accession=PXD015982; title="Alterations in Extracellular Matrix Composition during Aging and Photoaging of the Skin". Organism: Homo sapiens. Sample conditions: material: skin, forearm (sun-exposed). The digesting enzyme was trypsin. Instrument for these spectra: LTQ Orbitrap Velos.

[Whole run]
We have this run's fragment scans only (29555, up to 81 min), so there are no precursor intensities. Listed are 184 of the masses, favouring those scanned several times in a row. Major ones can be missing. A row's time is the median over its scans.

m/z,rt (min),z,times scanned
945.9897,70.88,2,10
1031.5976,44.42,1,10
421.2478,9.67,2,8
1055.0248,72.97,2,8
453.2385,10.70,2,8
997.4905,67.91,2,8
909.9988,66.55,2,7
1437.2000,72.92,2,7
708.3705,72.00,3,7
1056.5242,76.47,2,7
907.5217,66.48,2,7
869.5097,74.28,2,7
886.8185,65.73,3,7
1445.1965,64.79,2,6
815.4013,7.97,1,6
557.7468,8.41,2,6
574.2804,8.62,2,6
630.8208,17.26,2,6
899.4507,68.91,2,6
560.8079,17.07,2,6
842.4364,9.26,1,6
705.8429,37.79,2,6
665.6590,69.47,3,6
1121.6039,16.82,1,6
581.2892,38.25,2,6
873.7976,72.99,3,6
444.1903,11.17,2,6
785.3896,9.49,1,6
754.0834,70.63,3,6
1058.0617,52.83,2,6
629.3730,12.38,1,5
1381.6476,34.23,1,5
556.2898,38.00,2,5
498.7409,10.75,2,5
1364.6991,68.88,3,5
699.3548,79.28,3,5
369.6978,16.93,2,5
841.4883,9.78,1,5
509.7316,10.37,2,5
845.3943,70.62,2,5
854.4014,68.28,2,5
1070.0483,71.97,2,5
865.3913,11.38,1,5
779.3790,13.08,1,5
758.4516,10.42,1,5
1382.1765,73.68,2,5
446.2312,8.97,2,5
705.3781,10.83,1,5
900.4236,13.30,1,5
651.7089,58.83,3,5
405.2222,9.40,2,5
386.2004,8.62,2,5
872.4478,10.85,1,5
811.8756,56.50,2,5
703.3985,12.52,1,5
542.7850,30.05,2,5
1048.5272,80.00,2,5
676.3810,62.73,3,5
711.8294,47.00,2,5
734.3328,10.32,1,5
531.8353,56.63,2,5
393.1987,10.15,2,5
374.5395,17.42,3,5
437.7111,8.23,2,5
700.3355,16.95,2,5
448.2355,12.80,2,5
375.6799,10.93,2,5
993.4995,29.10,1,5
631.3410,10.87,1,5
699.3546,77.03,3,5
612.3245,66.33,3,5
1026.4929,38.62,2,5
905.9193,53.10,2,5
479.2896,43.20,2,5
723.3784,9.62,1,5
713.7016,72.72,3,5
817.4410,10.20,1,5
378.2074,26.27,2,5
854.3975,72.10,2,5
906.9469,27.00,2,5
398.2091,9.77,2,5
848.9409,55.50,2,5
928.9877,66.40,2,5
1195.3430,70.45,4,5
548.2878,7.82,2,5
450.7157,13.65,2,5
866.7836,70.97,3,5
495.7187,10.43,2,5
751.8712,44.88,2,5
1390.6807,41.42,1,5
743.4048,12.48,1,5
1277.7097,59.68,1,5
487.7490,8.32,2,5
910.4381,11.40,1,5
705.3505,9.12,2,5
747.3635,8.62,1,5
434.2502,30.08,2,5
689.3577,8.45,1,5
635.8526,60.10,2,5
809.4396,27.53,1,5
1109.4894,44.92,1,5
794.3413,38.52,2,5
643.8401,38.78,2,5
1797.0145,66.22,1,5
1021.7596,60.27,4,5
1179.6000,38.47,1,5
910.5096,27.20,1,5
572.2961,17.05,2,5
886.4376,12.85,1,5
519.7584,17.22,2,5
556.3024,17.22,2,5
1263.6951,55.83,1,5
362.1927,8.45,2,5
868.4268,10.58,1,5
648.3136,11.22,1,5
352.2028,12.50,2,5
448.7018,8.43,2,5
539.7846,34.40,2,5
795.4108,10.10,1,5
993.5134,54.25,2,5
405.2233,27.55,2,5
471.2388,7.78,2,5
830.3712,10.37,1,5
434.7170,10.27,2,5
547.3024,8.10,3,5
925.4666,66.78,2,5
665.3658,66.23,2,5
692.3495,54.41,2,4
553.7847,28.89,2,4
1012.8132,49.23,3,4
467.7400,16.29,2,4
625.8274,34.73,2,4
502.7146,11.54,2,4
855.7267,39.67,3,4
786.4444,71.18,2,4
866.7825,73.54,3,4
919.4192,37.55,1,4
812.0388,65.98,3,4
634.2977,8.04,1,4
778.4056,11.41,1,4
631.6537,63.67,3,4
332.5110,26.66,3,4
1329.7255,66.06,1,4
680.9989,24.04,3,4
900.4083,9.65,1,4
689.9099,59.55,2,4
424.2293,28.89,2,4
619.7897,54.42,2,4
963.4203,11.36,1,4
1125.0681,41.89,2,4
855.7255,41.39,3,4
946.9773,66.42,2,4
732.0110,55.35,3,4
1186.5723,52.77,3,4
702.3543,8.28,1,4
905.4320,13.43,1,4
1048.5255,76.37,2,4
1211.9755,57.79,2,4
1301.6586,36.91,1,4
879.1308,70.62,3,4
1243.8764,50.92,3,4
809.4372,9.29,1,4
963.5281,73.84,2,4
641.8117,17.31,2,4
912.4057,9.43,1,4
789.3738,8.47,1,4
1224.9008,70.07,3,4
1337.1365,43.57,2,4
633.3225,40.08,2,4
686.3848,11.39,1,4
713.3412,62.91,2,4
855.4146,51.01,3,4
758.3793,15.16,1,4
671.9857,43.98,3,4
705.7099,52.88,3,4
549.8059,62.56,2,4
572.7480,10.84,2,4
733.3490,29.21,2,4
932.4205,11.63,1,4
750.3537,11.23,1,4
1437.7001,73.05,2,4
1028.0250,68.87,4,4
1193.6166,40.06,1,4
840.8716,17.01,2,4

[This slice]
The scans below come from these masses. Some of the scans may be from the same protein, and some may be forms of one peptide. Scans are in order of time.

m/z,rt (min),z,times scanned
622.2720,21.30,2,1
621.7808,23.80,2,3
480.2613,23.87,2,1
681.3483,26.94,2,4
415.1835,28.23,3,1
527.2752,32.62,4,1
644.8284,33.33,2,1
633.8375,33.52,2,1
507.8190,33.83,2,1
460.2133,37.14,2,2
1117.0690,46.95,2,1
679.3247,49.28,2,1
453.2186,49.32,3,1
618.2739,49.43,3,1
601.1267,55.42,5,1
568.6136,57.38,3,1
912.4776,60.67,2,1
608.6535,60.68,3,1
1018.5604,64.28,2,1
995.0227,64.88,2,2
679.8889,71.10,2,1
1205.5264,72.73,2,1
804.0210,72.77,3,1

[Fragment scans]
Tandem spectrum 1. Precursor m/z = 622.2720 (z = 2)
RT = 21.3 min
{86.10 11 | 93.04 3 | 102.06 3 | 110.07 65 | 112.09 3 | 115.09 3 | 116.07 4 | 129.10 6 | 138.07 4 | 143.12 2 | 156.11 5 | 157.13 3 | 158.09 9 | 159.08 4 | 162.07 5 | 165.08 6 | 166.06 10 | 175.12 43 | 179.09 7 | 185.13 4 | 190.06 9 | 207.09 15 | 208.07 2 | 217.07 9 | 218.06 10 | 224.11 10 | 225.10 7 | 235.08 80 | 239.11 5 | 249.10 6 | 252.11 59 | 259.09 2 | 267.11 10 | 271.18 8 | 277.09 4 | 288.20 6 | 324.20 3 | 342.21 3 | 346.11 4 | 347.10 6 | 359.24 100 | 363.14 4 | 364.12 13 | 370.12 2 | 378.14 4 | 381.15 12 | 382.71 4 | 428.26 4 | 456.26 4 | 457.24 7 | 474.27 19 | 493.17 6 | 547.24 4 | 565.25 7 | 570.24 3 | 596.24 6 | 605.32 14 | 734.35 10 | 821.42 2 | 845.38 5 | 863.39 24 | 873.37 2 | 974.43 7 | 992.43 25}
Peak assignments: imm(L/I) 86.10 | imm(E) 102.06 | imm(H) 110.07 | imm(R-NH3) 112.09 | AL-CO internal 157.13 | y1-NH3 158.09 | y1 175.12 | AL internal 185.13 | a2 224.11 | b2-NH3 235.08 | HE-CO internal 239.11 | HE-H2O internal 249.10 | b2 252.11 | EE internal 259.09 | HE internal 267.11 | y2-NH3 271.18 | y2 288.20 | y3-NH3 342.21 | y3 359.24 | b3-H2O 363.14 | b3-NH3 364.12 | b3 381.15 | y4-H2O 456.26 | y4-NH3 457.24 | y4 474.27 | b4-NH3 493.17 | y9 2+ 565.25 | y6 734.35 | y7-H2O 845.38 | y7 863.39 | y8-H2O 974.43 | y8 992.43
Putative peptide: NHEEEMN(+0.98)ALR (99%)
From: Keratin, type I cytoskeletal 14 (KRT14, P02533) (or a close relative)

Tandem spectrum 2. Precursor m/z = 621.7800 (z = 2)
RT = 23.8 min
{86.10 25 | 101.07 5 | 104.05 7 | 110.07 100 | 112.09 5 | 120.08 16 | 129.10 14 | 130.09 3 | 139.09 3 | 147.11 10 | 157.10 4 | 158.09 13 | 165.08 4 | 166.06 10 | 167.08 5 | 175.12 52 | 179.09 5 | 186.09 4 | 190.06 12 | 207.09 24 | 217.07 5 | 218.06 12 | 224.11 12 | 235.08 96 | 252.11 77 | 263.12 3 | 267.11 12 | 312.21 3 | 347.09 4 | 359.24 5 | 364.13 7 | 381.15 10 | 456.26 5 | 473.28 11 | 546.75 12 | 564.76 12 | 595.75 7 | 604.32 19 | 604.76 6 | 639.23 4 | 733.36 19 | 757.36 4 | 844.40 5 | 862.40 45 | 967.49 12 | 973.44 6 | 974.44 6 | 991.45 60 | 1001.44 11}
Against scan 1, the neutral mass is about 0.98 Da lighter. Recurring here: that scan's b2, b3, y1 and y3. Moved by the same mass, divided by the ion's charge: that scan's y4 to 473.28, y6 to 733.36, y7 to 862.40, y8 to 991.45, y9 2+ to 564.76.
Peak assignments: imm(L/I) 86.10 | imm(M) 104.05 | imm(H) 110.07 | imm(R-NH3) 112.09 | y1-NH3 158.09 | y1 175.12 | NA internal 186.09 | a2 224.11 | b2-NH3 235.08 | b2 252.11 | HE internal 267.11 | y3 359.24 | b3-NH3 364.13 | b3 381.15 | y4-NH3 456.26 | y4 473.28 | y9 2+ 564.76 | y5 604.32 | b5 639.23 | y6 733.36 | y7-H2O 844.40 | y7 862.40 | y8-H2O 973.44 | y8-H2O isotope 974.44 | y8 991.45
Putative peptide: NHEEEMNALR (99%)
From: Keratin, type I cytoskeletal 14 (KRT14, P02533) (or a close relative)

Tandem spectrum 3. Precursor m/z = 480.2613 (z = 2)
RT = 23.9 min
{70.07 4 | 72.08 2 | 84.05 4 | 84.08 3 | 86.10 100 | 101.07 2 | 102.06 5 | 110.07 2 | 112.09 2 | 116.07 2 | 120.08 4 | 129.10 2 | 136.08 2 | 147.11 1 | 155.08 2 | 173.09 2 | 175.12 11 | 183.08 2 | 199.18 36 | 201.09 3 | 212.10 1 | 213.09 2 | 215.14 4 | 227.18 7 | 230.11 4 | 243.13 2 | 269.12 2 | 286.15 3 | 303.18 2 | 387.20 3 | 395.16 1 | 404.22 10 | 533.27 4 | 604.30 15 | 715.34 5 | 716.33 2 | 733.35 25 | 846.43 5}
Peak assignments: imm(E-H2O) 84.05 | imm(L/I) 86.10 | imm(Q) 101.07 | imm(E) 102.06 | imm(R-NH3) 112.09 | EA-CO internal 173.09 | y1 175.12 | EA-H2O internal 183.08 | a2 199.18 | EA internal 201.09 | TQ-H2O internal 212.10 | LE-CO internal 215.14 | b2 227.18 | TQ internal 230.11 | LE internal 243.13 | y2-NH3 286.15 | y2 303.18 | y3-NH3 387.20 | y3 404.22 | y4 533.27 | y5 604.30 | y6-H2O 715.34 | y6-NH3 716.33 | y6 733.35 | y7 846.43
Putative peptide: LLEAETQR (99%)
From: Epiplakin (EPPK1, P58107)

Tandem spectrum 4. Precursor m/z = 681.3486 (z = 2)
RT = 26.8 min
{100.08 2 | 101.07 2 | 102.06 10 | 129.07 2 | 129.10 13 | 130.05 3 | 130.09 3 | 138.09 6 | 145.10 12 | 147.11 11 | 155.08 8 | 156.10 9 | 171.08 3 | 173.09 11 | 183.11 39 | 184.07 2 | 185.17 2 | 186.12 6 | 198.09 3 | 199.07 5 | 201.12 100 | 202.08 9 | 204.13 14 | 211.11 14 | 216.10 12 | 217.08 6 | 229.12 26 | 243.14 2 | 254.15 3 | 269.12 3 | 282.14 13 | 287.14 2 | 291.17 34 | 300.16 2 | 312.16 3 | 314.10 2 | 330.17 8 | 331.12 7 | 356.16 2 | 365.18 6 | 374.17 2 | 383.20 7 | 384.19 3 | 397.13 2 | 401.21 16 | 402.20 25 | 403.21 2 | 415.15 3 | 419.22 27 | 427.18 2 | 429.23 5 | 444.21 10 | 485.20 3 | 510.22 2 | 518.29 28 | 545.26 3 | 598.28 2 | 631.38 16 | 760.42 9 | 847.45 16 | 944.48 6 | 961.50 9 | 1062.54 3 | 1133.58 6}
Peak assignments: imm(Q) 101.07 | a1 102.06 | y1-H2O 129.10 | y1-NH3 130.09 | AT-CO internal 145.10 | y1 147.11 | AT-H2O internal 155.08 | AT internal 173.09 | NS-H2O internal 184.07 | y2-H2O 186.12 | TN-H2O internal 198.09 | SE-H2O internal 199.07 | a2 201.12 | NS internal 202.08 | y2 204.13 | b2-H2O 211.11 | TN internal 216.10 | SE internal 217.08 | b2 229.12 | EL internal 243.14 | b3-H2O 282.14 | y3 291.17 | b3 300.16 | SEL-H2O internal 312.16 | SEL internal 330.17 | NSE internal 331.12 | ATNS internal 374.17 | y4-H2O 401.21 | y4-NH3 402.20 | y4 419.22 | SELV internal 429.23 | NSEL internal 444.21 | y5 518.29 | y6 631.38 | y7 760.42 | y8 847.45 | y9-NH3 944.48 | y9 961.50 | y10 1062.54 | y11 1133.58
Putative peptide: EVATNSELVQSGK (99%)
From: Keratin, type I cytoskeletal 14 (KRT14, P02533) (or a close relative)

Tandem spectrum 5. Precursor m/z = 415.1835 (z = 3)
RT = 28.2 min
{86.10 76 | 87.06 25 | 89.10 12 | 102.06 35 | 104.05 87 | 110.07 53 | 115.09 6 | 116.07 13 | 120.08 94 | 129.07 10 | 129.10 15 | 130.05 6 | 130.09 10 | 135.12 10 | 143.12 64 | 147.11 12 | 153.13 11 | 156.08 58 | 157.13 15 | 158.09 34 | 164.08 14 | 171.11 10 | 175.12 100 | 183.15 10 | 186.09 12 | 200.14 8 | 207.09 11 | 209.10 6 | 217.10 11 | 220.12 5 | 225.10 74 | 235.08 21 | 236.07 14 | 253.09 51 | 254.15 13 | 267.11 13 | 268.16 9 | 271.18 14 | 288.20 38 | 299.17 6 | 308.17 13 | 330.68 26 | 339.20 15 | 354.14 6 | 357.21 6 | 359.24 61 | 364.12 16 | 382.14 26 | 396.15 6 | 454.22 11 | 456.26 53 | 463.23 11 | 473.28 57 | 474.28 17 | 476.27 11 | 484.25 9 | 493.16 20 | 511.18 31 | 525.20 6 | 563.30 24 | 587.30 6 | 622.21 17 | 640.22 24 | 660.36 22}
Same neutral mass as scan 1, in a different charge state, but 7 min later. A modification may sit on another residue here, which would move the fragments between the two sites. Shared peaks include that scan's y1, y2 and y3.
Peak assignments: imm(L/I) 86.10 | imm(N) 87.06 | imm(E) 102.06 | imm(M) 104.05 | imm(H) 110.07 | y1-NH3 158.09 | y1 175.12 | NA internal 186.09 | a2 225.10 | b2-H2O 235.08 | b2-NH3 236.07 | b2 253.09 | HE internal 267.11 | y2-NH3 271.18 | y2 288.20 | NAL internal 299.17 | a3 354.14 | y3 359.24 | b3-H2O 364.12 | b3 382.14 | HEE internal 396.15 | y4-NH3 456.26 | y4 473.28 | b4-H2O 493.16 | b4 511.18 | HEEE internal 525.20 | y5-NH3 587.30 | b5-H2O 622.21 | b5 640.22
Putative peptide: N(+0.98)HEEEMNALR (99%)
From: Keratin, type I cytoskeletal 14 (KRT14, P02533) (or a close relative)

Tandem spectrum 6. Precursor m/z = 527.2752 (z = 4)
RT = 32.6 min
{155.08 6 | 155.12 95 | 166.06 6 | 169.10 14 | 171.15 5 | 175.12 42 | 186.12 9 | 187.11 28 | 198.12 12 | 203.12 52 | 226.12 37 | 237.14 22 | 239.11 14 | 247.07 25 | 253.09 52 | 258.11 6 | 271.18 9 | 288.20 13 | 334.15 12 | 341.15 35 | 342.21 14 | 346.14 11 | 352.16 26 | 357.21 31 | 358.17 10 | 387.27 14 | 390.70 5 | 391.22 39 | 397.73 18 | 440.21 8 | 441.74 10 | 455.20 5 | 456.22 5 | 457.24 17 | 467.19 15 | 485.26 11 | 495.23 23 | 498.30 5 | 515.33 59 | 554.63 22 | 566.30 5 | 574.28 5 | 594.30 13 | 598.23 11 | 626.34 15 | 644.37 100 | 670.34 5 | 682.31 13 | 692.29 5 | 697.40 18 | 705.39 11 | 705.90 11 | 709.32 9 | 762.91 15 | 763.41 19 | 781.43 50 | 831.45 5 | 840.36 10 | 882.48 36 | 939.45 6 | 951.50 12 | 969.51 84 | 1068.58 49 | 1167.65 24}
Peak assignments: VS-H2O internal 169.10 | y1 175.12 | VS internal 187.11 | a2 203.12 | VH internal 237.14 | TH internal 239.11 | MD internal 247.07 | HD internal 253.09 | EQ internal 258.11 | y2-NH3 271.18 | y2 288.20 | GK(+57.02)V internal 342.21 | b3 346.14 | DVH internal 352.16 | DGK(+57.02) internal 358.17 | y3 387.27 | y6 2+ 391.22 | y7 2+ 441.74 | DGK(+57.02)V internal 457.24 | DVHD internal 467.19 | y8 2+ 485.26 | HDGK(+57.02) internal 495.23 | y4-NH3 498.30 | y4 515.33 | y14 3+ 554.63 | y5 644.37 | y12 2+ 705.39 | y12 2+ isotope 705.90 | y13 2+ 762.91 | y13 2+ isotope 763.41 | y6 781.43 | y14 2+ 831.45 | y7 882.48 | y8-H2O 951.50 | y8 969.51 | y9 1068.58 | y10 1167.65
Putative peptide: VMDVHDGK(+57.02)VVSTHEQVLR (70%) or something unlisted (30%)
From: Keratin, type I cytoskeletal 14 (KRT14, P02533) (or a close relative), if the peptide is right

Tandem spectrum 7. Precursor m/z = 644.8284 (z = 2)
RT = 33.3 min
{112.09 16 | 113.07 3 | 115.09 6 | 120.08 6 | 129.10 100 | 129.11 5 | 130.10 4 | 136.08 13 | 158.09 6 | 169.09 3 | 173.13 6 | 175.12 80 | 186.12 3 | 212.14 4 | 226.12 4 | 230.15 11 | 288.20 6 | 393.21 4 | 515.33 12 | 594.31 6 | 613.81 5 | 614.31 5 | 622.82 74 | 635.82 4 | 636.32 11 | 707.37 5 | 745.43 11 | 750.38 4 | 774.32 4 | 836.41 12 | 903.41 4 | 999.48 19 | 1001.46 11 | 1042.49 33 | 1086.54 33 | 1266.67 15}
Peak assignments: imm(R-NH3) 112.09 | imm(Y) 136.08 | y1-NH3 158.09 | y1 175.12 | b2-H2O 212.14 | b2 230.15 | y2 288.20 | b3 393.21 | y4 515.33 | y9 2+ 594.31 | precursor-H2O 2+ 635.82 | precursor-NH3 2+ 636.32 | y6 745.43 | b6 774.32 | b8 1001.46 | y8-NH3 1042.49
Putative peptide: TKYETELNLR + a sodium ion in place of a proton (+21.982 Da) (site open) (90%)
From: Keratin, type I cytoskeletal 14 (KRT14, P02533) (or a close relative)

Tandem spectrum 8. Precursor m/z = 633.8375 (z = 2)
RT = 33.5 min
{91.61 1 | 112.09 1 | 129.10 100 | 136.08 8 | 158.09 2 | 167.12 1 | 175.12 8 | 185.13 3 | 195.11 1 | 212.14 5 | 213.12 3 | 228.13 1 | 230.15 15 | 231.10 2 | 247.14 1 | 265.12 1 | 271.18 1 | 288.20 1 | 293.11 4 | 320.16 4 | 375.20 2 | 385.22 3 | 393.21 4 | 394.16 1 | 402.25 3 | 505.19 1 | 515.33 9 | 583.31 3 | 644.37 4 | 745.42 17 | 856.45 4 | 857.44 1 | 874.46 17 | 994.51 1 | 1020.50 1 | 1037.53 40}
Compared with scan 7, the neutral mass is about 21.98 Da lighter. Recurring here: that scan's b2, b3, y1, y2, y4 and y6. Shifted by that mass, divided by the ion's charge: scan 7's y9 2+ to 583.31.
Peak assignments: imm(R-NH3) 112.09 | imm(Y) 136.08 | y1-NH3 158.09 | y1 175.12 | b2-H2O 212.14 | b2-NH3 213.12 | LN internal 228.13 | b2 230.15 | ET internal 231.10 | YE-CO internal 265.12 | y2-NH3 271.18 | y2 288.20 | YE internal 293.11 | b3-H2O 375.20 | y3-NH3 385.22 | b3 393.21 | YET internal 394.16 | y3 402.25 | y4 515.33 | y9 2+ 583.31 | y5 644.37 | y6 745.42 | y7-H2O 856.45 | y7-NH3 857.44 | y7 874.46 | y8-NH3 1020.50 | y8 1037.53
Putative peptide: TKYETELNLR (99%)
From: Keratin, type I cytoskeletal 14 (KRT14, P02533) (or a close relative)

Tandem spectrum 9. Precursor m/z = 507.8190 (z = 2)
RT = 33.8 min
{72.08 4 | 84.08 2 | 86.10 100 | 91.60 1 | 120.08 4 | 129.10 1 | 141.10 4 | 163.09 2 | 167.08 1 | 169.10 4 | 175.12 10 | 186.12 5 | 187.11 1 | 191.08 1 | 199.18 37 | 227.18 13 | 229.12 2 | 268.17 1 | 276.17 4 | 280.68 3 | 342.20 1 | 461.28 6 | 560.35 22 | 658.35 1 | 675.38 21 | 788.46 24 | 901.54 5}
Peak assignments: imm(V) 72.08 | imm(L/I) 86.10 | y1 175.12 | a2 199.18 | b2 227.18 | LD internal 229.12 | y2 276.17 | y4 2+ 280.68 | LLD internal 342.20 | y3 461.28 | y4 560.35 | y5-NH3 658.35 | y5 675.38 | y6 788.46 | y7 901.54
Putative peptide: ILLDVK(+57.02)TR (90%)
From: Keratin, type I cytoskeletal 14 (KRT14, P02533) (or a close relative)

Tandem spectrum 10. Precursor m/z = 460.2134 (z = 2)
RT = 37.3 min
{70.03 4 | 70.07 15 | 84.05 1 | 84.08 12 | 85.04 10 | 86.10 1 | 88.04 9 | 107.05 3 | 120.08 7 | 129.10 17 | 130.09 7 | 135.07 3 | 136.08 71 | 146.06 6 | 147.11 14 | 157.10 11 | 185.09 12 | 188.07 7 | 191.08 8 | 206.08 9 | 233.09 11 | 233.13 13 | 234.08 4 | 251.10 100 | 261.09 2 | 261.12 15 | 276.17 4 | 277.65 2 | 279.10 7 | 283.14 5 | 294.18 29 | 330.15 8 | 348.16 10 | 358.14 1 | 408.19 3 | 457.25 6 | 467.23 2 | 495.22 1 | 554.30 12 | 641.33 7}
Peak assignments: imm(P) 70.07 | imm(K-NH3) 84.08 | a1 88.04 | imm(F) 120.08 | y1-H2O 129.10 | y1-NH3 130.09 | imm(Y) 136.08 | y1 147.11 | SP-CO internal 157.10 | SP internal 185.09 | PY-CO internal 233.13 | a2 251.10 | PY internal 261.12 | y2-H2O 276.17 | y4 2+ 277.65 | b2 279.10 | y2 294.18 | YSP-H2O internal 330.15 | YSP internal 348.16 | PYF internal 408.19 | y3 457.25 | SPYF internal 495.22 | y4 554.30 | y5 641.33
Putative peptide: DYSPYFK (98%)
From: Keratin, type I cytoskeletal 14 (KRT14, P02533) (or a close relative)

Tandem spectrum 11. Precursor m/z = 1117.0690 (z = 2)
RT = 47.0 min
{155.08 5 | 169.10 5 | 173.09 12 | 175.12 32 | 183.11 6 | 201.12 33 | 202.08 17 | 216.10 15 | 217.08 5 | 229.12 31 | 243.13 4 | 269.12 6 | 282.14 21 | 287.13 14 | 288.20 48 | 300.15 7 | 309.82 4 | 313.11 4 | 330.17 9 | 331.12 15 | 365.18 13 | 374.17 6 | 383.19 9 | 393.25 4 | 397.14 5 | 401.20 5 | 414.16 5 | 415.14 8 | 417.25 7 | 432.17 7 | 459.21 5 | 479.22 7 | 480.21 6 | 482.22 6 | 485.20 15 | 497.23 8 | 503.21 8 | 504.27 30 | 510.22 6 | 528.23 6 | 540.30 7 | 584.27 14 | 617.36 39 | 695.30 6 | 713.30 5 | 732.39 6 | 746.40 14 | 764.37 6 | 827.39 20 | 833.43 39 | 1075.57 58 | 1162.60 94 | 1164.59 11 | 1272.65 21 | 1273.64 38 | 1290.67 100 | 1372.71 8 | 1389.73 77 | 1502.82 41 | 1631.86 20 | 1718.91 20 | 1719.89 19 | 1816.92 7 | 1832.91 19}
Relative to scan 4, the neutral mass is about 871.44 Da heavier. Recurring here: that scan's b2 and b3. Shifted by that mass: scan 4's y2 to 1075.57 (y9 here), y3 to 1162.60 (y10 here), y4 to 1290.67 (y11 here), y5 to 1389.73 (y12 here), y6 to 1502.82 (y13 here).
Peak assignments: AT-H2O internal 155.08 | AT internal 173.09 | y1 175.12 | a2 201.12 | NS internal 202.08 | TN internal 216.10 | SE internal 217.08 | b2 229.12 | EL internal 243.13 | ATN-H2O internal 269.12 | b3-H2O 282.14 | ATN internal 287.13 | y2 288.20 | b3 300.15 | NSE-H2O internal 313.11 | SEL internal 330.17 | NSE internal 331.12 | ATNS internal 374.17 | b4-H2O 383.19 | b4 401.20 | y3 417.25 | TNSE internal 432.17 | b5-H2O 497.23 | y4 504.27 | b6-H2O 584.27 | y5 617.36 | b7-H2O 713.30 | y6 746.40 | b8-NH3 827.39 | y7 833.43 | y9 1075.57 | y10 1162.60 | y11-H2O 1272.65 | y11-NH3 1273.64 | y11 1290.67 | y12-NH3 1372.71 | y12 1389.73 | y13 1502.82 | y14 1631.86 | y15 1718.91
Putative peptide: EVATNSELVQSGK(+57.02)SEISELR (75%) or something unlisted (25%)
From: Keratin, type I cytoskeletal 14 (KRT14, P02533) (or a close relative), if the peptide is right

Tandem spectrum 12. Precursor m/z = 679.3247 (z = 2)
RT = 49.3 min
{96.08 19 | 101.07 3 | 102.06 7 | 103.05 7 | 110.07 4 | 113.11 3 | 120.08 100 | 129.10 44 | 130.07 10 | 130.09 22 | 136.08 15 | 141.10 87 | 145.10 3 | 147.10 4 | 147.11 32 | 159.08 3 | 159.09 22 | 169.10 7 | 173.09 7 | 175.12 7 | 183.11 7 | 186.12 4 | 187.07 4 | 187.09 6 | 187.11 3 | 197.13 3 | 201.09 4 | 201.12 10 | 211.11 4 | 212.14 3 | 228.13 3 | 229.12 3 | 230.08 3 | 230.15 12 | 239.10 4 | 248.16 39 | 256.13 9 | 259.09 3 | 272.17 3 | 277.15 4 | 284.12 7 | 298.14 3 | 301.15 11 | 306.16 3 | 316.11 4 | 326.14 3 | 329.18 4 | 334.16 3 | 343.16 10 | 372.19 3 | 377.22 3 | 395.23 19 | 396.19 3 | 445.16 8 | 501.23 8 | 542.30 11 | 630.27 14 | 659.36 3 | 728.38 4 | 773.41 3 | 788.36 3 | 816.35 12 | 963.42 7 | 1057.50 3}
Peak assignments: imm(E) 102.06 | imm(F) 120.08 | y1-H2O 129.10 | y1-NH3 130.09 | y1 147.11 | imm(W) 159.09 | AE-CO internal 173.09 | DA internal 187.07 | AE internal 201.09 | y2-H2O 230.15 | y2 248.16 | EE internal 259.09 | b2-NH3 284.12 | b2 301.15 | WF-CO internal 306.16 | DAE internal 316.11 | WF internal 334.16 | b3 372.19 | y3-H2O 377.22 | y3 395.23 | FFT internal 396.19 | DAEE internal 445.16 | b4 501.23 | y4 542.30 | b5 630.27 | y5 728.38 | a6 788.36 | b6 816.35 | b7 963.42 | y8 1057.50
Putative peptide: K(+57.02)DAEEWFFTK (65%) or (+57.02)-KDAEEWFFTK (10%) or something unlisted (25%)
The doubt is over which residue is modified.
From: Keratin, type I cytoskeletal 14 (KRT14, P02533) (or a close relative), if the peptide is right

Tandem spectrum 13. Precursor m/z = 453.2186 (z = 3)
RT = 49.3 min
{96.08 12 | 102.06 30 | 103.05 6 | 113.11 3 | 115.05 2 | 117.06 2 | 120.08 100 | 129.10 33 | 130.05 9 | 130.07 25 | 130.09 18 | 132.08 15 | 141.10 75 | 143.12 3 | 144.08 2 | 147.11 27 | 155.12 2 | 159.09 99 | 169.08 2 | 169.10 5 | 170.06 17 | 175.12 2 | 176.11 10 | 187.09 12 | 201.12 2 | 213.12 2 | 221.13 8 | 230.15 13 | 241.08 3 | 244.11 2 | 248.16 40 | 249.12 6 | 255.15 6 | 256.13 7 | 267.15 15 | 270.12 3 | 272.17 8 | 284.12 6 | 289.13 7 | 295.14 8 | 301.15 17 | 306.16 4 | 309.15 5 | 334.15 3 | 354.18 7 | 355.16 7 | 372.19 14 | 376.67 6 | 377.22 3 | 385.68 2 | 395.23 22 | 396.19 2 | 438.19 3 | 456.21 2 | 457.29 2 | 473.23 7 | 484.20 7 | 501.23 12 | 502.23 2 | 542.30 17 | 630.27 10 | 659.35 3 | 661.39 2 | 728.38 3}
Peak assignments: imm(E) 102.06 | imm(F) 120.08 | y1-H2O 129.10 | y1-NH3 130.09 | y1 147.11 | imm(W) 159.09 | FT-CO internal 221.13 | y2-H2O 230.15 | y2 248.16 | FT internal 249.12 | FF-CO internal 267.15 | b2-NH3 284.12 | FF internal 295.14 | b2 301.15 | WF-CO internal 306.16 | WF internal 334.15 | b3-H2O 354.18 | b3-NH3 355.16 | b3 372.19 | y3-H2O 377.22 | y3 395.23 | FFT internal 396.19 | a4 473.23 | b4-NH3 484.20 | b4 501.23 | y4 542.30 | b5 630.27 | y5 728.38
Putative peptide: (+57.02)-KDAEEWFFTK (60%) or K(+57.02)DAEEWFFTK (15%) or something unlisted (25%)
The doubt is over which residue is modified.
From: Keratin, type I cytoskeletal 14 (KRT14, P02533) (or a close relative), if the peptide is right

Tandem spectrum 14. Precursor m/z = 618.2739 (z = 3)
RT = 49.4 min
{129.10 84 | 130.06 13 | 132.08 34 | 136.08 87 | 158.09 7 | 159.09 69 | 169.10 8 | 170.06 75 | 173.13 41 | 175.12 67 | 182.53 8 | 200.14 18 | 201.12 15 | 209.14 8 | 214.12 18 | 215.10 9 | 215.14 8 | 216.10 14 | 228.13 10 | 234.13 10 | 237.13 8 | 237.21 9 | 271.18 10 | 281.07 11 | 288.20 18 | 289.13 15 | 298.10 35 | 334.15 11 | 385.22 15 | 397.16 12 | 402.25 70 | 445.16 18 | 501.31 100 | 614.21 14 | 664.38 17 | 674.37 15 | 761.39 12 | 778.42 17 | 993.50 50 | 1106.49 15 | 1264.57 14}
Peak assignments: imm(Y) 136.08 | y1-NH3 158.09 | imm(W) 159.09 | y1 175.12 | NL-CO internal 200.14 | HV-CO internal 209.14 | VN internal 214.12 | VD internal 215.10 | NL internal 228.13 | HV internal 237.13 | y2-NH3 271.18 | y2 288.20 | C(+57.02)H internal 298.10 | b2 334.15 | y3-NH3 385.22 | C(+57.02)HV internal 397.16 | y3 402.25 | FC(+57.02)H internal 445.16 | y4 501.31 | y5 664.38 | y6-NH3 761.39 | y6 778.42 | y9-NH3 1106.49
Putative peptide: WFC(+57.02)HVDDDNYVNLR (99%)
From: Beta-1,3-N-acetylglucosaminyltransferase lunatic fringe (LFNG, Q8NES3)

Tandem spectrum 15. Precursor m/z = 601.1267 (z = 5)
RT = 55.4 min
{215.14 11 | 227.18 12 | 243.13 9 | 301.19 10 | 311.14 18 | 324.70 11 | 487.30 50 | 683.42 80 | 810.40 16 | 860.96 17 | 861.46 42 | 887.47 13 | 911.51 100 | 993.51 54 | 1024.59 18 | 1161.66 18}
Peak assignments: LE-CO internal 215.14 | b2 227.18 | LE internal 243.13 | y4 487.30 | y6 683.42 | y15 2+ 860.96 | y8 911.51 | y9 1024.59 | y10 1161.66
Putative peptide: LLEAQVATGGIIDPTSHHHLPMPVAIQR (90%)
From: Epiplakin (EPPK1, P58107)

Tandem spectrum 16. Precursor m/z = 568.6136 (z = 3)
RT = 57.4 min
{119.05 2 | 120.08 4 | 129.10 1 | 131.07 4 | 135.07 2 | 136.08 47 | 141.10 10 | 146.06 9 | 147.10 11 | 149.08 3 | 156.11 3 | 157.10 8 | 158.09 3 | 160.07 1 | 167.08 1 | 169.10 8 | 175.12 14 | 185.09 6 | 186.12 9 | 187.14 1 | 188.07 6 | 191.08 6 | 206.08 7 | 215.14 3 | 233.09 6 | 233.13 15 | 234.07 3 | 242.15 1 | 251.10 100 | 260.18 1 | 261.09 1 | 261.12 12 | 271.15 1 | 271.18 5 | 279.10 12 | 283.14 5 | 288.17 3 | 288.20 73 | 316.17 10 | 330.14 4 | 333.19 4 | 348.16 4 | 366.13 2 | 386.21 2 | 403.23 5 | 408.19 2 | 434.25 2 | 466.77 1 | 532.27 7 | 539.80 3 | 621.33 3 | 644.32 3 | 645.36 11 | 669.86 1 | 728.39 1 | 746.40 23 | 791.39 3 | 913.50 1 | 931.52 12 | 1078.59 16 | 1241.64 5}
Compared with scan 10, this peptide measures about 784.41 Da heavier. Recurring here: scan 10's b2. Moved by the same mass, divided by the ion's charge: that scan's y1 to 931.52 (y7 here), y2 to 1078.59 (y8 here), y3 to 1241.64 (y9 here), y4 2+ to 669.86 (y10 2+ here).
Peak assignments: imm(F) 120.08 | imm(Y) 136.08 | SP-CO internal 157.10 | y1-NH3 158.09 | SP-H2O internal 167.08 | y1 175.12 | SP internal 185.09 | TI-CO internal 187.14 | TI internal 215.14 | PY-CO internal 233.13 | a2 251.10 | b2-H2O 261.09 | PY internal 261.12 | y2-NH3 271.18 | b2 279.10 | y2 288.20 | YSP-H2O internal 330.14 | FK(+57.02) internal 333.19 | YSP internal 348.16 | b3 366.13 | y3-NH3 386.21 | y3 403.23 | PYF internal 408.19 | y4 532.27 | y8 2+ 539.80 | y9 2+ 621.33 | y5 645.36 | y10 2+ 669.86 | y6-H2O 728.39 | y6 746.40 | y7-H2O 913.50 | y7 931.52 | y8 1078.59 | y9 1241.64
Putative peptide: DYSPYFK(+57.02)TIEDLR (90%)
From: Keratin, type I cytoskeletal 14 (KRT14, P02533) (or a close relative)

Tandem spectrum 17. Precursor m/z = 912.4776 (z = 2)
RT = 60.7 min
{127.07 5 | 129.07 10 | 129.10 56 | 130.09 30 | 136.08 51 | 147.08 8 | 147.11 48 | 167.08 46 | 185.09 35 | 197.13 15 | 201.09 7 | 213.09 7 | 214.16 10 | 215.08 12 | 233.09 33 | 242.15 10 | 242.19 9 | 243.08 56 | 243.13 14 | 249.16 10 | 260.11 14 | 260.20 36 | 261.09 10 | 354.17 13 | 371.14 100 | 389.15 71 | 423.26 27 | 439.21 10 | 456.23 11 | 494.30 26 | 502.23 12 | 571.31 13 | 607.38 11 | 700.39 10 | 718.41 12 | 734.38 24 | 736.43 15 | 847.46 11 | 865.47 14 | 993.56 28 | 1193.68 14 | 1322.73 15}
Peak assignments: y1-H2O 129.10 | y1-NH3 130.09 | imm(Y) 136.08 | y1 147.11 | QI-CO internal 214.16 | a2 233.09 | QI internal 242.15 | y2-H2O 242.19 | b2-H2O 243.08 | IE internal 243.13 | MQ internal 260.11 | y2 260.20 | b2 261.09 | b3-H2O 371.14 | b3 389.15 | y3 423.26 | y4 494.30 | b4 502.23 | y5 607.38 | y12 2+ 718.41 | y6 736.43 | y7-H2O 847.46 | y7 865.47 | y8 993.56 | y10 1193.68 | y11 1322.73
Putative peptide: EMQIESLKEELAYLK (99%)
From: Keratin, type I cytoskeletal 14 (KRT14, P02533) (or a close relative)

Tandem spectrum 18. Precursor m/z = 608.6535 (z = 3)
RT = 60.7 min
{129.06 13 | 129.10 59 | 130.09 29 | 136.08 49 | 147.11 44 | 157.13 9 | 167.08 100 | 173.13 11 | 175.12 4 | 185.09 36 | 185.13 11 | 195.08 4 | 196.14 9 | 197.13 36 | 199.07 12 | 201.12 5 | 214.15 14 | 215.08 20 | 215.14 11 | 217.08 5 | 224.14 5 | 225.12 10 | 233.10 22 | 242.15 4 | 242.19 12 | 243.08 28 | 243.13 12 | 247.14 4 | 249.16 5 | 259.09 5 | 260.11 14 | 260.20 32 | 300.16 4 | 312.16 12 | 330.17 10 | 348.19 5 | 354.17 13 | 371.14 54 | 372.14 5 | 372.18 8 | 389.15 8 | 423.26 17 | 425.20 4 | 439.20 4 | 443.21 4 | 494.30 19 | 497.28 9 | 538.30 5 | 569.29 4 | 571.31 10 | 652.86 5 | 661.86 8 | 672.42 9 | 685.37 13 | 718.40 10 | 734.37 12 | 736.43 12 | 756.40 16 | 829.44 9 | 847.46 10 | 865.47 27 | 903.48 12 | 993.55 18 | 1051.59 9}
The same neutral mass as scan 17, in a different charge state and at about the same time. The peaks in common include that scan's y1, y2, y3, y4, y6, y7, y8 and y12 2+.
Peak assignments: y1-H2O 129.10 | y1-NH3 130.09 | imm(Y) 136.08 | y1 147.11 | LA-CO internal 157.13 | SL-CO internal 173.13 | LA internal 185.13 | ES-H2O internal 199.07 | SL internal 201.12 | QI-CO internal 214.15 | IE-CO internal 215.14 | ES internal 217.08 | IE-H2O internal 225.12 | a2 233.10 | QI internal 242.15 | y2-H2O 242.19 | b2-H2O 243.08 | IE internal 243.13 | EE internal 259.09 | MQ internal 260.11 | y2 260.20 | IES-H2O internal 312.16 | IES internal 330.17 | LAY internal 348.19 | EEL-H2O internal 354.17 | b3-H2O 371.14 | EEL internal 372.18 | b3 389.15 | y3 423.26 | EELA internal 443.21 | y4 494.30 | y8 2+ 497.28 | y11-H2O 2+ 652.86 | y11 2+ 661.86 | y12 2+ 718.40 | y6 736.43 | y7-H2O 847.46 | y7 865.47 | y8 993.55
Putative peptide: EMQIESLKEELAYLK (99%)
From: Keratin, type I cytoskeletal 14 (KRT14, P02533) (or a close relative)

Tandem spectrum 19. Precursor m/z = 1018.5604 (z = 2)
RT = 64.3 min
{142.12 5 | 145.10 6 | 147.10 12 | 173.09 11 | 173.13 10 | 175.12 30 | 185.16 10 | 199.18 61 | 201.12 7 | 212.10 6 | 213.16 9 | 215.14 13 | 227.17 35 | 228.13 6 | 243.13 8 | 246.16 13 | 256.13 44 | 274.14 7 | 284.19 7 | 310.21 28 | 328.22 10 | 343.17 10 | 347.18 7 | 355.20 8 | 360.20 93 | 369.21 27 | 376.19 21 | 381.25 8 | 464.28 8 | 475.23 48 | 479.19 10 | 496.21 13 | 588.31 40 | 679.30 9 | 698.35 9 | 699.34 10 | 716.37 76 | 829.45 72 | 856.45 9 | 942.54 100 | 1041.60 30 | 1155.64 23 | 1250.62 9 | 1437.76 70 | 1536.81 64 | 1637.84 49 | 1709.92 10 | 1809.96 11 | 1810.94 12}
Peak assignments: TA-CO internal 145.10 | TA internal 173.09 | TV-CO internal 173.13 | y1 175.12 | VL-CO internal 185.16 | a2 199.18 | TV internal 201.12 | VL internal 213.16 | LT internal 215.14 | b2 227.17 | y2 246.16 | TAT-H2O internal 256.13 | TAT internal 274.14 | b3-H2O 310.21 | b3 328.22 | y3-NH3 343.17 | y3 360.20 | b4-H2O 381.25 | y4 475.23 | y5 588.31 | y6-H2O 698.35 | y6-NH3 699.34 | y6 716.37 | y7 829.45 | y8 942.54 | y9 1041.60 | y10 1155.64 | y13 1437.76 | y14 1536.81 | y15 1637.84 | y17 1809.96
Putative peptide: ILTATVD(-18.01)NANVLLQIDNAR (85%) or something unlisted (15%)
From: Keratin, type I cytoskeletal 14 (KRT14, P02533) (or a close relative)

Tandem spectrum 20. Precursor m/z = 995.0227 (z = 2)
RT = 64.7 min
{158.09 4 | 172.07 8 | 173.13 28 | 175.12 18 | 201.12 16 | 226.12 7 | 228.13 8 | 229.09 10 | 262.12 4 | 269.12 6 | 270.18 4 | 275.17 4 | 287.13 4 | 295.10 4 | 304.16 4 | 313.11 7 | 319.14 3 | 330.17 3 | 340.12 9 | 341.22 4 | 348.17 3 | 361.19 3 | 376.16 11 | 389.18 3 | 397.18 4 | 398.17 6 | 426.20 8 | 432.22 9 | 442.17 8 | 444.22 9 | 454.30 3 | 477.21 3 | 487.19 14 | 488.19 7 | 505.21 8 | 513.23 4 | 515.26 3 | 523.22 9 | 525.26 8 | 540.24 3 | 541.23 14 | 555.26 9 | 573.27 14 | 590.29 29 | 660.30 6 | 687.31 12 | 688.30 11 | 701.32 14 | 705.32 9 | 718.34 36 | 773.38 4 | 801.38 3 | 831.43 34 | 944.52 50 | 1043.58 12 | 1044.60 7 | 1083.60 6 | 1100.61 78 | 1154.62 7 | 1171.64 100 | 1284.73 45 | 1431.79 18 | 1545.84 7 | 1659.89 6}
Peak assignments: y1-NH3 158.09 | GN internal 172.07 | a2 173.13 | y1 175.12 | b2 201.12 | AGV internal 228.13 | GGN internal 229.09 | NF internal 262.12 | GVL internal 270.18 | y2-NH3 287.13 | y2 304.16 | GNF internal 319.14 | b3 330.17 | IAGV internal 341.22 | GGNF internal 376.16 | b5-H2O 426.20 | y3 432.22 | VLIQ internal 454.30 | y4-H2O 515.26 | b6-H2O 540.24 | b6-NH3 541.23 | y5-NH3 573.27 | y5 590.29 | b7-H2O 687.31 | y6-NH3 701.32 | b7 705.32 | y6 718.34 | b8-NH3 801.38 | y7 831.43 | y8 944.52 | y9 1043.58 | y10 1100.61 | y11-NH3 1154.62 | y11 1171.64 | y12 1284.73 | y13 1431.79 | y14 1545.84 | y16 1659.89
Putative peptide: SLEGGNFIAGVLIQGTQER (99%)
From: Epiplakin (EPPK1, P58107)

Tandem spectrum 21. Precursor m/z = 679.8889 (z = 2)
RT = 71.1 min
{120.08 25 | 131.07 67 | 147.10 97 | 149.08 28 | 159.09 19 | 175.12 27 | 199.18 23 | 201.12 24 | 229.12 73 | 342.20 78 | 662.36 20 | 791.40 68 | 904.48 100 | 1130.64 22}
Peak assignments: imm(W) 159.09 | y1 175.12 | a2 201.12 | b2 229.12 | b3 342.20 | y5 662.36 | y6 791.40 | y7 904.48 | y9 1130.64
Putative peptide: LDLLLETWISR (99%)
From: Beta-1,3-N-acetylglucosaminyltransferase lunatic fringe (LFNG, Q8NES3)

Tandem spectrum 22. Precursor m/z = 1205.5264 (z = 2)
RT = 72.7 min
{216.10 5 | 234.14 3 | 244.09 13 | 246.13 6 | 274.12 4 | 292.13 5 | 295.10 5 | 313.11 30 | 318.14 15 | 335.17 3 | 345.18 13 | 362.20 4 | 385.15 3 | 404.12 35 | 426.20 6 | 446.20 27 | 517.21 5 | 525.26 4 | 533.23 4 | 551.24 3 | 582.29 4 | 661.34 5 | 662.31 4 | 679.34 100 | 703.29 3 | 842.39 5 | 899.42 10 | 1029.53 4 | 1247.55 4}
Peak assignments: a2 216.10 | y2 234.14 | b2 244.09 | C(+57.02)L-CO internal 246.13 | C(+57.02)L internal 274.12 | YQ internal 292.13 | GYP internal 318.14 | y3-NH3 345.18 | y3 362.20 | b3 404.12 | MLSN internal 446.20 | b4 517.21 | y4 525.26 | PGYQS internal 533.23 | y5 582.29 | y6-H2O 661.34 | y6-NH3 662.31 | y6 679.34 | b5 703.29 | y7 842.39 | y8 899.42 | y11 1247.55
Putative peptide: NEC(+57.02)LWTDMLSNFGYPGYQSK (99%)
From: Metalloproteinase inhibitor 3 (TIMP3, P35625)

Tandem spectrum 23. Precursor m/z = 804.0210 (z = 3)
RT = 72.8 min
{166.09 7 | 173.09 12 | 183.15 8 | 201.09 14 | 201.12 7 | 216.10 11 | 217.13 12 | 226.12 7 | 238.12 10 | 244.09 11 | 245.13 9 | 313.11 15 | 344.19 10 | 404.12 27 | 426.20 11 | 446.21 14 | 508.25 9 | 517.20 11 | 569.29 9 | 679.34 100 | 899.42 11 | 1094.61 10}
The same neutral mass as scan 22, at another charge and at about the same time. Recurring here: scan 22's b2, b3, b4, y6 and y8.
Peak assignments: y3-NH3 2+ 173.09 | LS internal 201.12 | a2 216.10 | b2 244.09 | y3-H2O 344.19 | b3 404.12 | MLSN internal 446.21 | b4 517.20 | y6 679.34 | y8 899.42
Putative peptide: NEC(+57.02)LWTDMLSNFGYPGYQSK (90%)
From: Metalloproteinase inhibitor 3 (TIMP3, P35625)

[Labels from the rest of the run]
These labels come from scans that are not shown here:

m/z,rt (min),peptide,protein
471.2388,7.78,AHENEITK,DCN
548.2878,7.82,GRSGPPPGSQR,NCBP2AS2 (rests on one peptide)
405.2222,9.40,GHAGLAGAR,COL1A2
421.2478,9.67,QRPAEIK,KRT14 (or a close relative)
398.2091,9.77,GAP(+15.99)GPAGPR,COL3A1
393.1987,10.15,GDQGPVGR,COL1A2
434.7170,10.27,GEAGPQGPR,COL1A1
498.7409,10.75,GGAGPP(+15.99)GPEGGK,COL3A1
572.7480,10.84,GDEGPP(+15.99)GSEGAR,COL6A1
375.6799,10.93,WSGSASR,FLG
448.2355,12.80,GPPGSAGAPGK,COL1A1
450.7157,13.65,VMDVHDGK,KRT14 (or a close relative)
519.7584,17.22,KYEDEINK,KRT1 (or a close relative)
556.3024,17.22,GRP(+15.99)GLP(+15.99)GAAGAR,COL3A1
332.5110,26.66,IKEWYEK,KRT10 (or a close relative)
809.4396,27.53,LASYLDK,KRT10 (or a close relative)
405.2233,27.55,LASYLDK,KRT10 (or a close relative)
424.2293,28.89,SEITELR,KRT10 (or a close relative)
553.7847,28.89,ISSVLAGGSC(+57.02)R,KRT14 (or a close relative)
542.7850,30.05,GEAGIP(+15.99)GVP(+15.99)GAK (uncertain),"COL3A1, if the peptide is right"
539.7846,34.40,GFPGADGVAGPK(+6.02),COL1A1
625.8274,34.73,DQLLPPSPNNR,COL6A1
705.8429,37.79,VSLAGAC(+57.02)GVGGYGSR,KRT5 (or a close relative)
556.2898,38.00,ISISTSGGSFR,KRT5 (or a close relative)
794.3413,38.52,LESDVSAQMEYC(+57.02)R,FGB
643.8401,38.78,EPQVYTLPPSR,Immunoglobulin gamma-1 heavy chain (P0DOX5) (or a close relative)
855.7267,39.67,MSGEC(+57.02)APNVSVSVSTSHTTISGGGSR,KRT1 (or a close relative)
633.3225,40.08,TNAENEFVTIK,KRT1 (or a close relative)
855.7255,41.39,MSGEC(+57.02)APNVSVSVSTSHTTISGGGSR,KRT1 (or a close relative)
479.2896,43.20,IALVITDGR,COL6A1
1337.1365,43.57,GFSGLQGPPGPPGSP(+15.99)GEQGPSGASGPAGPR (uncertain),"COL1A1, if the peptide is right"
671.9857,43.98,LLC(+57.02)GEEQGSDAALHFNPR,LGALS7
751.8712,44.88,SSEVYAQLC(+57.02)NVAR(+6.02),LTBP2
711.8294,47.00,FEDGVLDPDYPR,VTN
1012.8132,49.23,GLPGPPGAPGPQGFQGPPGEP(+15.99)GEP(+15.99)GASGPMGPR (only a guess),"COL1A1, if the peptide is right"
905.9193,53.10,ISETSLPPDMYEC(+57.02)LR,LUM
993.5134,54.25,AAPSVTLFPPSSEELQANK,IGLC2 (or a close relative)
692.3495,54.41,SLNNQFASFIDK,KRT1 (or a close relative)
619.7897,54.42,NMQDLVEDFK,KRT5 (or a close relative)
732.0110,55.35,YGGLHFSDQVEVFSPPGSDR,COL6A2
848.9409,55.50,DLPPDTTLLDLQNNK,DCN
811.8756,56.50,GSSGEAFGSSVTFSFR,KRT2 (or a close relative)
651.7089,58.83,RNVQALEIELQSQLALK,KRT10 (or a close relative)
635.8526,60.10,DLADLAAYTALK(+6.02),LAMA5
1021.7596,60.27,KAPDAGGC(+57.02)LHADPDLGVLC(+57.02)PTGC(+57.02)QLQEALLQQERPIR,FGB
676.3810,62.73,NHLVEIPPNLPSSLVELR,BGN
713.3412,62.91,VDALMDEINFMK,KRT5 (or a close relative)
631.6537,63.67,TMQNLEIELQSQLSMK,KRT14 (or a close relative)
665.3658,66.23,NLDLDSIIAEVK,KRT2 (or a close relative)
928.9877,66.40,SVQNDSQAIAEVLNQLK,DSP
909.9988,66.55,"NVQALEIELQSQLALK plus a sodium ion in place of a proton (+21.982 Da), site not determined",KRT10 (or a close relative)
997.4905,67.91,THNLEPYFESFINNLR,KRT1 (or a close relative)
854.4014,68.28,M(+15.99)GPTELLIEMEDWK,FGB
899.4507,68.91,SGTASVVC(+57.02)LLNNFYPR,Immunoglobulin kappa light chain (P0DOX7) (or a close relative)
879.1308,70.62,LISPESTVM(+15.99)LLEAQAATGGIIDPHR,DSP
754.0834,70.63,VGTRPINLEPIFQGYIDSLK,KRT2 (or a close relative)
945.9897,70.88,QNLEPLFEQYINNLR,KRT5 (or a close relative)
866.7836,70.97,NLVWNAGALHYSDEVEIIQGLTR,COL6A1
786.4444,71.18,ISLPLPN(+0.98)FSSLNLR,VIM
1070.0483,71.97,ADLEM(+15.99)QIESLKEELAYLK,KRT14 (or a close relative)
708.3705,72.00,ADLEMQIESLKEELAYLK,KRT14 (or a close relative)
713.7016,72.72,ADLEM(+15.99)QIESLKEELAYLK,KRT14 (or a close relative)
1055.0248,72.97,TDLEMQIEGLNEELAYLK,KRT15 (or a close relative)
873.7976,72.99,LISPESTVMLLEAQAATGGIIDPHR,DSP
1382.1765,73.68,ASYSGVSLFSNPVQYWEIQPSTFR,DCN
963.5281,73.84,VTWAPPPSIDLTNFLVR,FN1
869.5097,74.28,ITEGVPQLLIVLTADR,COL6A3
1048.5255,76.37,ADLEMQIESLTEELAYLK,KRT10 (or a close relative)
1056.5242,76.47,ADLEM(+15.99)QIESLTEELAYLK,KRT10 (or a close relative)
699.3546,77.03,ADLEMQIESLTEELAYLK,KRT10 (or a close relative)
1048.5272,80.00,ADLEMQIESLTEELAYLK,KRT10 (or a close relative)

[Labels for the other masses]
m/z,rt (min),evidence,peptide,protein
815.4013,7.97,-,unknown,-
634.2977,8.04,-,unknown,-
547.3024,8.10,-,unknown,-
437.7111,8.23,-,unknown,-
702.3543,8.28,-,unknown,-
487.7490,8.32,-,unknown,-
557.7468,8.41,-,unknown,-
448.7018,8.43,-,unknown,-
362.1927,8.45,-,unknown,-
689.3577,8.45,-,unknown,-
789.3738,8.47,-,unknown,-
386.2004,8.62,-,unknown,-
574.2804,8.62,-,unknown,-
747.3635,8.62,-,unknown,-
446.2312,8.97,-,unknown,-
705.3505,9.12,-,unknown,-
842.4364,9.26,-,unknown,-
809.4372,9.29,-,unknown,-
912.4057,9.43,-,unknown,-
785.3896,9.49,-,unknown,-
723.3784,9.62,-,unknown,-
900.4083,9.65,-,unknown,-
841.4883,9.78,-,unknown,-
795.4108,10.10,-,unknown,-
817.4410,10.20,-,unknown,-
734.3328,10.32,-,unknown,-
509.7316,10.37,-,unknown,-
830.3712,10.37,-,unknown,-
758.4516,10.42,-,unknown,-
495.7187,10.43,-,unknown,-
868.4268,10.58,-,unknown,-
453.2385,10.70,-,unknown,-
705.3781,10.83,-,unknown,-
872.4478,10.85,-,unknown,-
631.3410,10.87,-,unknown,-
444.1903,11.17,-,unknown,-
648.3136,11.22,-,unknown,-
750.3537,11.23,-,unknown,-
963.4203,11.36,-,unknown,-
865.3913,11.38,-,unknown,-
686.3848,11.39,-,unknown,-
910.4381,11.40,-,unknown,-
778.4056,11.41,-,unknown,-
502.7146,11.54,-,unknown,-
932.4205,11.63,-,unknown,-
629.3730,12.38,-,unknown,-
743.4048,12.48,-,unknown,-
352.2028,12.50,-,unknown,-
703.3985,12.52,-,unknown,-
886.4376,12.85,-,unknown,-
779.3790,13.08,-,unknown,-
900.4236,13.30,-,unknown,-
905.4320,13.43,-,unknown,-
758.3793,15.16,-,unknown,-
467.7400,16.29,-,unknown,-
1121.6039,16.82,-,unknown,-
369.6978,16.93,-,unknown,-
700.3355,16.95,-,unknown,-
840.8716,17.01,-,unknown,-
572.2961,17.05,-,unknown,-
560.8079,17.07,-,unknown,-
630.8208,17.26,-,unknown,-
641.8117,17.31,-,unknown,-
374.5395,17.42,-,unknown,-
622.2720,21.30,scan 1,NHEEEMN(+0.98)ALR,KRT14 (or a close relative)
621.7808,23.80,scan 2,NHEEEMNALR,KRT14 (or a close relative)
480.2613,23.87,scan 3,LLEAETQR,EPPK1
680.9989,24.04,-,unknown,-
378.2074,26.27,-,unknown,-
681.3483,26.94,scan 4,EVATNSELVQSGK,KRT14 (or a close relative)
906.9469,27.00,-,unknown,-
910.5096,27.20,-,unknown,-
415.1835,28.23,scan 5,N(+0.98)HEEEMNALR,KRT14 (or a close relative)
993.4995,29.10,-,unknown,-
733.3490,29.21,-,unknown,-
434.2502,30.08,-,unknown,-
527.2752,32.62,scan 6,VMDVHDGK(+57.02)VVSTHEQVLR (uncertain),"KRT14 (or a close relative), if the peptide is right"
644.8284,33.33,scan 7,"TKYETELNLR, carrying a sodium ion in place of a proton (+21.982 Da) at an undetermined site",KRT14 (or a close relative)
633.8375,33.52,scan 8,TKYETELNLR,KRT14 (or a close relative)
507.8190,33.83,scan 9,ILLDVK(+57.02)TR,KRT14 (or a close relative)
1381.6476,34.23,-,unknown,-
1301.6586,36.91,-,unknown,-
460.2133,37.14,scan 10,DYSPYFK,KRT14 (or a close relative)
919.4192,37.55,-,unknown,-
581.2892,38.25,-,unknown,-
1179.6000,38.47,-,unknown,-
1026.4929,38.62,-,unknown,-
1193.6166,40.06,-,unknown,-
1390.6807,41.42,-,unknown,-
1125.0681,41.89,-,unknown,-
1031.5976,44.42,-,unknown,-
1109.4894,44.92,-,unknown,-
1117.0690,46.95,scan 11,EVATNSELVQSGK(+57.02)SEISELR (uncertain),"KRT14 (or a close relative), if the peptide is right"
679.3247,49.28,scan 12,K(+57.02)DAEEWFFTK (uncertain),"KRT14 (or a close relative), if the peptide is right"
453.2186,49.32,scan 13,(+57.02)-KDAEEWFFTK (uncertain),"KRT14 (or a close relative), if the peptide is right"
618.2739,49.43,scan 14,WFC(+57.02)HVDDDNYVNLR,LFNG
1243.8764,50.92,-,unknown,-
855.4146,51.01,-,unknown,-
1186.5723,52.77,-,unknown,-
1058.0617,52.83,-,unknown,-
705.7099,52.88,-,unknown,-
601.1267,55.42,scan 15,LLEAQVATGGIIDPTSHHHLPMPVAIQR,EPPK1
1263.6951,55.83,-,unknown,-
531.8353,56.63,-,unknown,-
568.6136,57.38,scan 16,DYSPYFK(+57.02)TIEDLR,KRT14 (or a close relative)
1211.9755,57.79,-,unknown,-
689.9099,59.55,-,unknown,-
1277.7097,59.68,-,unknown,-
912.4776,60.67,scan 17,EMQIESLKEELAYLK,KRT14 (or a close relative)
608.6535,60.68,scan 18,EMQIESLKEELAYLK,KRT14 (or a close relative)
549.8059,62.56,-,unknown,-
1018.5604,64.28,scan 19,ILTATVD(-18.01)NANVLLQIDNAR,KRT14 (or a close relative)
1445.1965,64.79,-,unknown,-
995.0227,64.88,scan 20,SLEGGNFIAGVLIQGTQER,EPPK1
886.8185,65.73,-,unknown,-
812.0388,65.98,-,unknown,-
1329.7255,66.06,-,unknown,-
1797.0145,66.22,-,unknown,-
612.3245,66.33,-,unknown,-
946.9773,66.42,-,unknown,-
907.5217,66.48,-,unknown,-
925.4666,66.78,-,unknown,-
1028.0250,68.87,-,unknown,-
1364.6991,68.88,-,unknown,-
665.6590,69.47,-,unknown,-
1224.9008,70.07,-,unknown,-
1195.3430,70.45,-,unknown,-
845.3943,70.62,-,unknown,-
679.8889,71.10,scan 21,LDLLLETWISR,LFNG
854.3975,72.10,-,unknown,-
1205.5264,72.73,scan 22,NEC(+57.02)LWTDMLSNFGYPGYQSK,TIMP3
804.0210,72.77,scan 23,NEC(+57.02)LWTDMLSNFGYPGYQSK,TIMP3
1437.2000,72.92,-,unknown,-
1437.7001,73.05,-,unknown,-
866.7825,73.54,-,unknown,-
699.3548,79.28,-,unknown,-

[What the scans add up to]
- Scans 1, 2, 4, 5, 7, 8, 9, 10, 16, 17, 18 and 19: 8 peptides of Keratin, type I cytoskeletal 14 (KRT14, P02533). These scans cover residues 161-173, 176-194, 202-211, 236-250, 252-261, 316-328 and 400-407 of its 472 residues. 5 of the peptides could also come from a close relative. Scans 6, 11, 12 and 13 may belong here too.
- Scans 3, 15 and 20: 3 peptides of Epiplakin (EPPK1, P58107). These scans cover residues 867-874, 1039-1066 and 1566-1584 of its 5088 residues.
- Scans 14 and 21: 2 peptides of Beta-1,3-N-acetylglucosaminyltransferase lunatic fringe (LFNG, Q8NES3). These scans cover residues 130-140 and 195-208 of its 379 residues.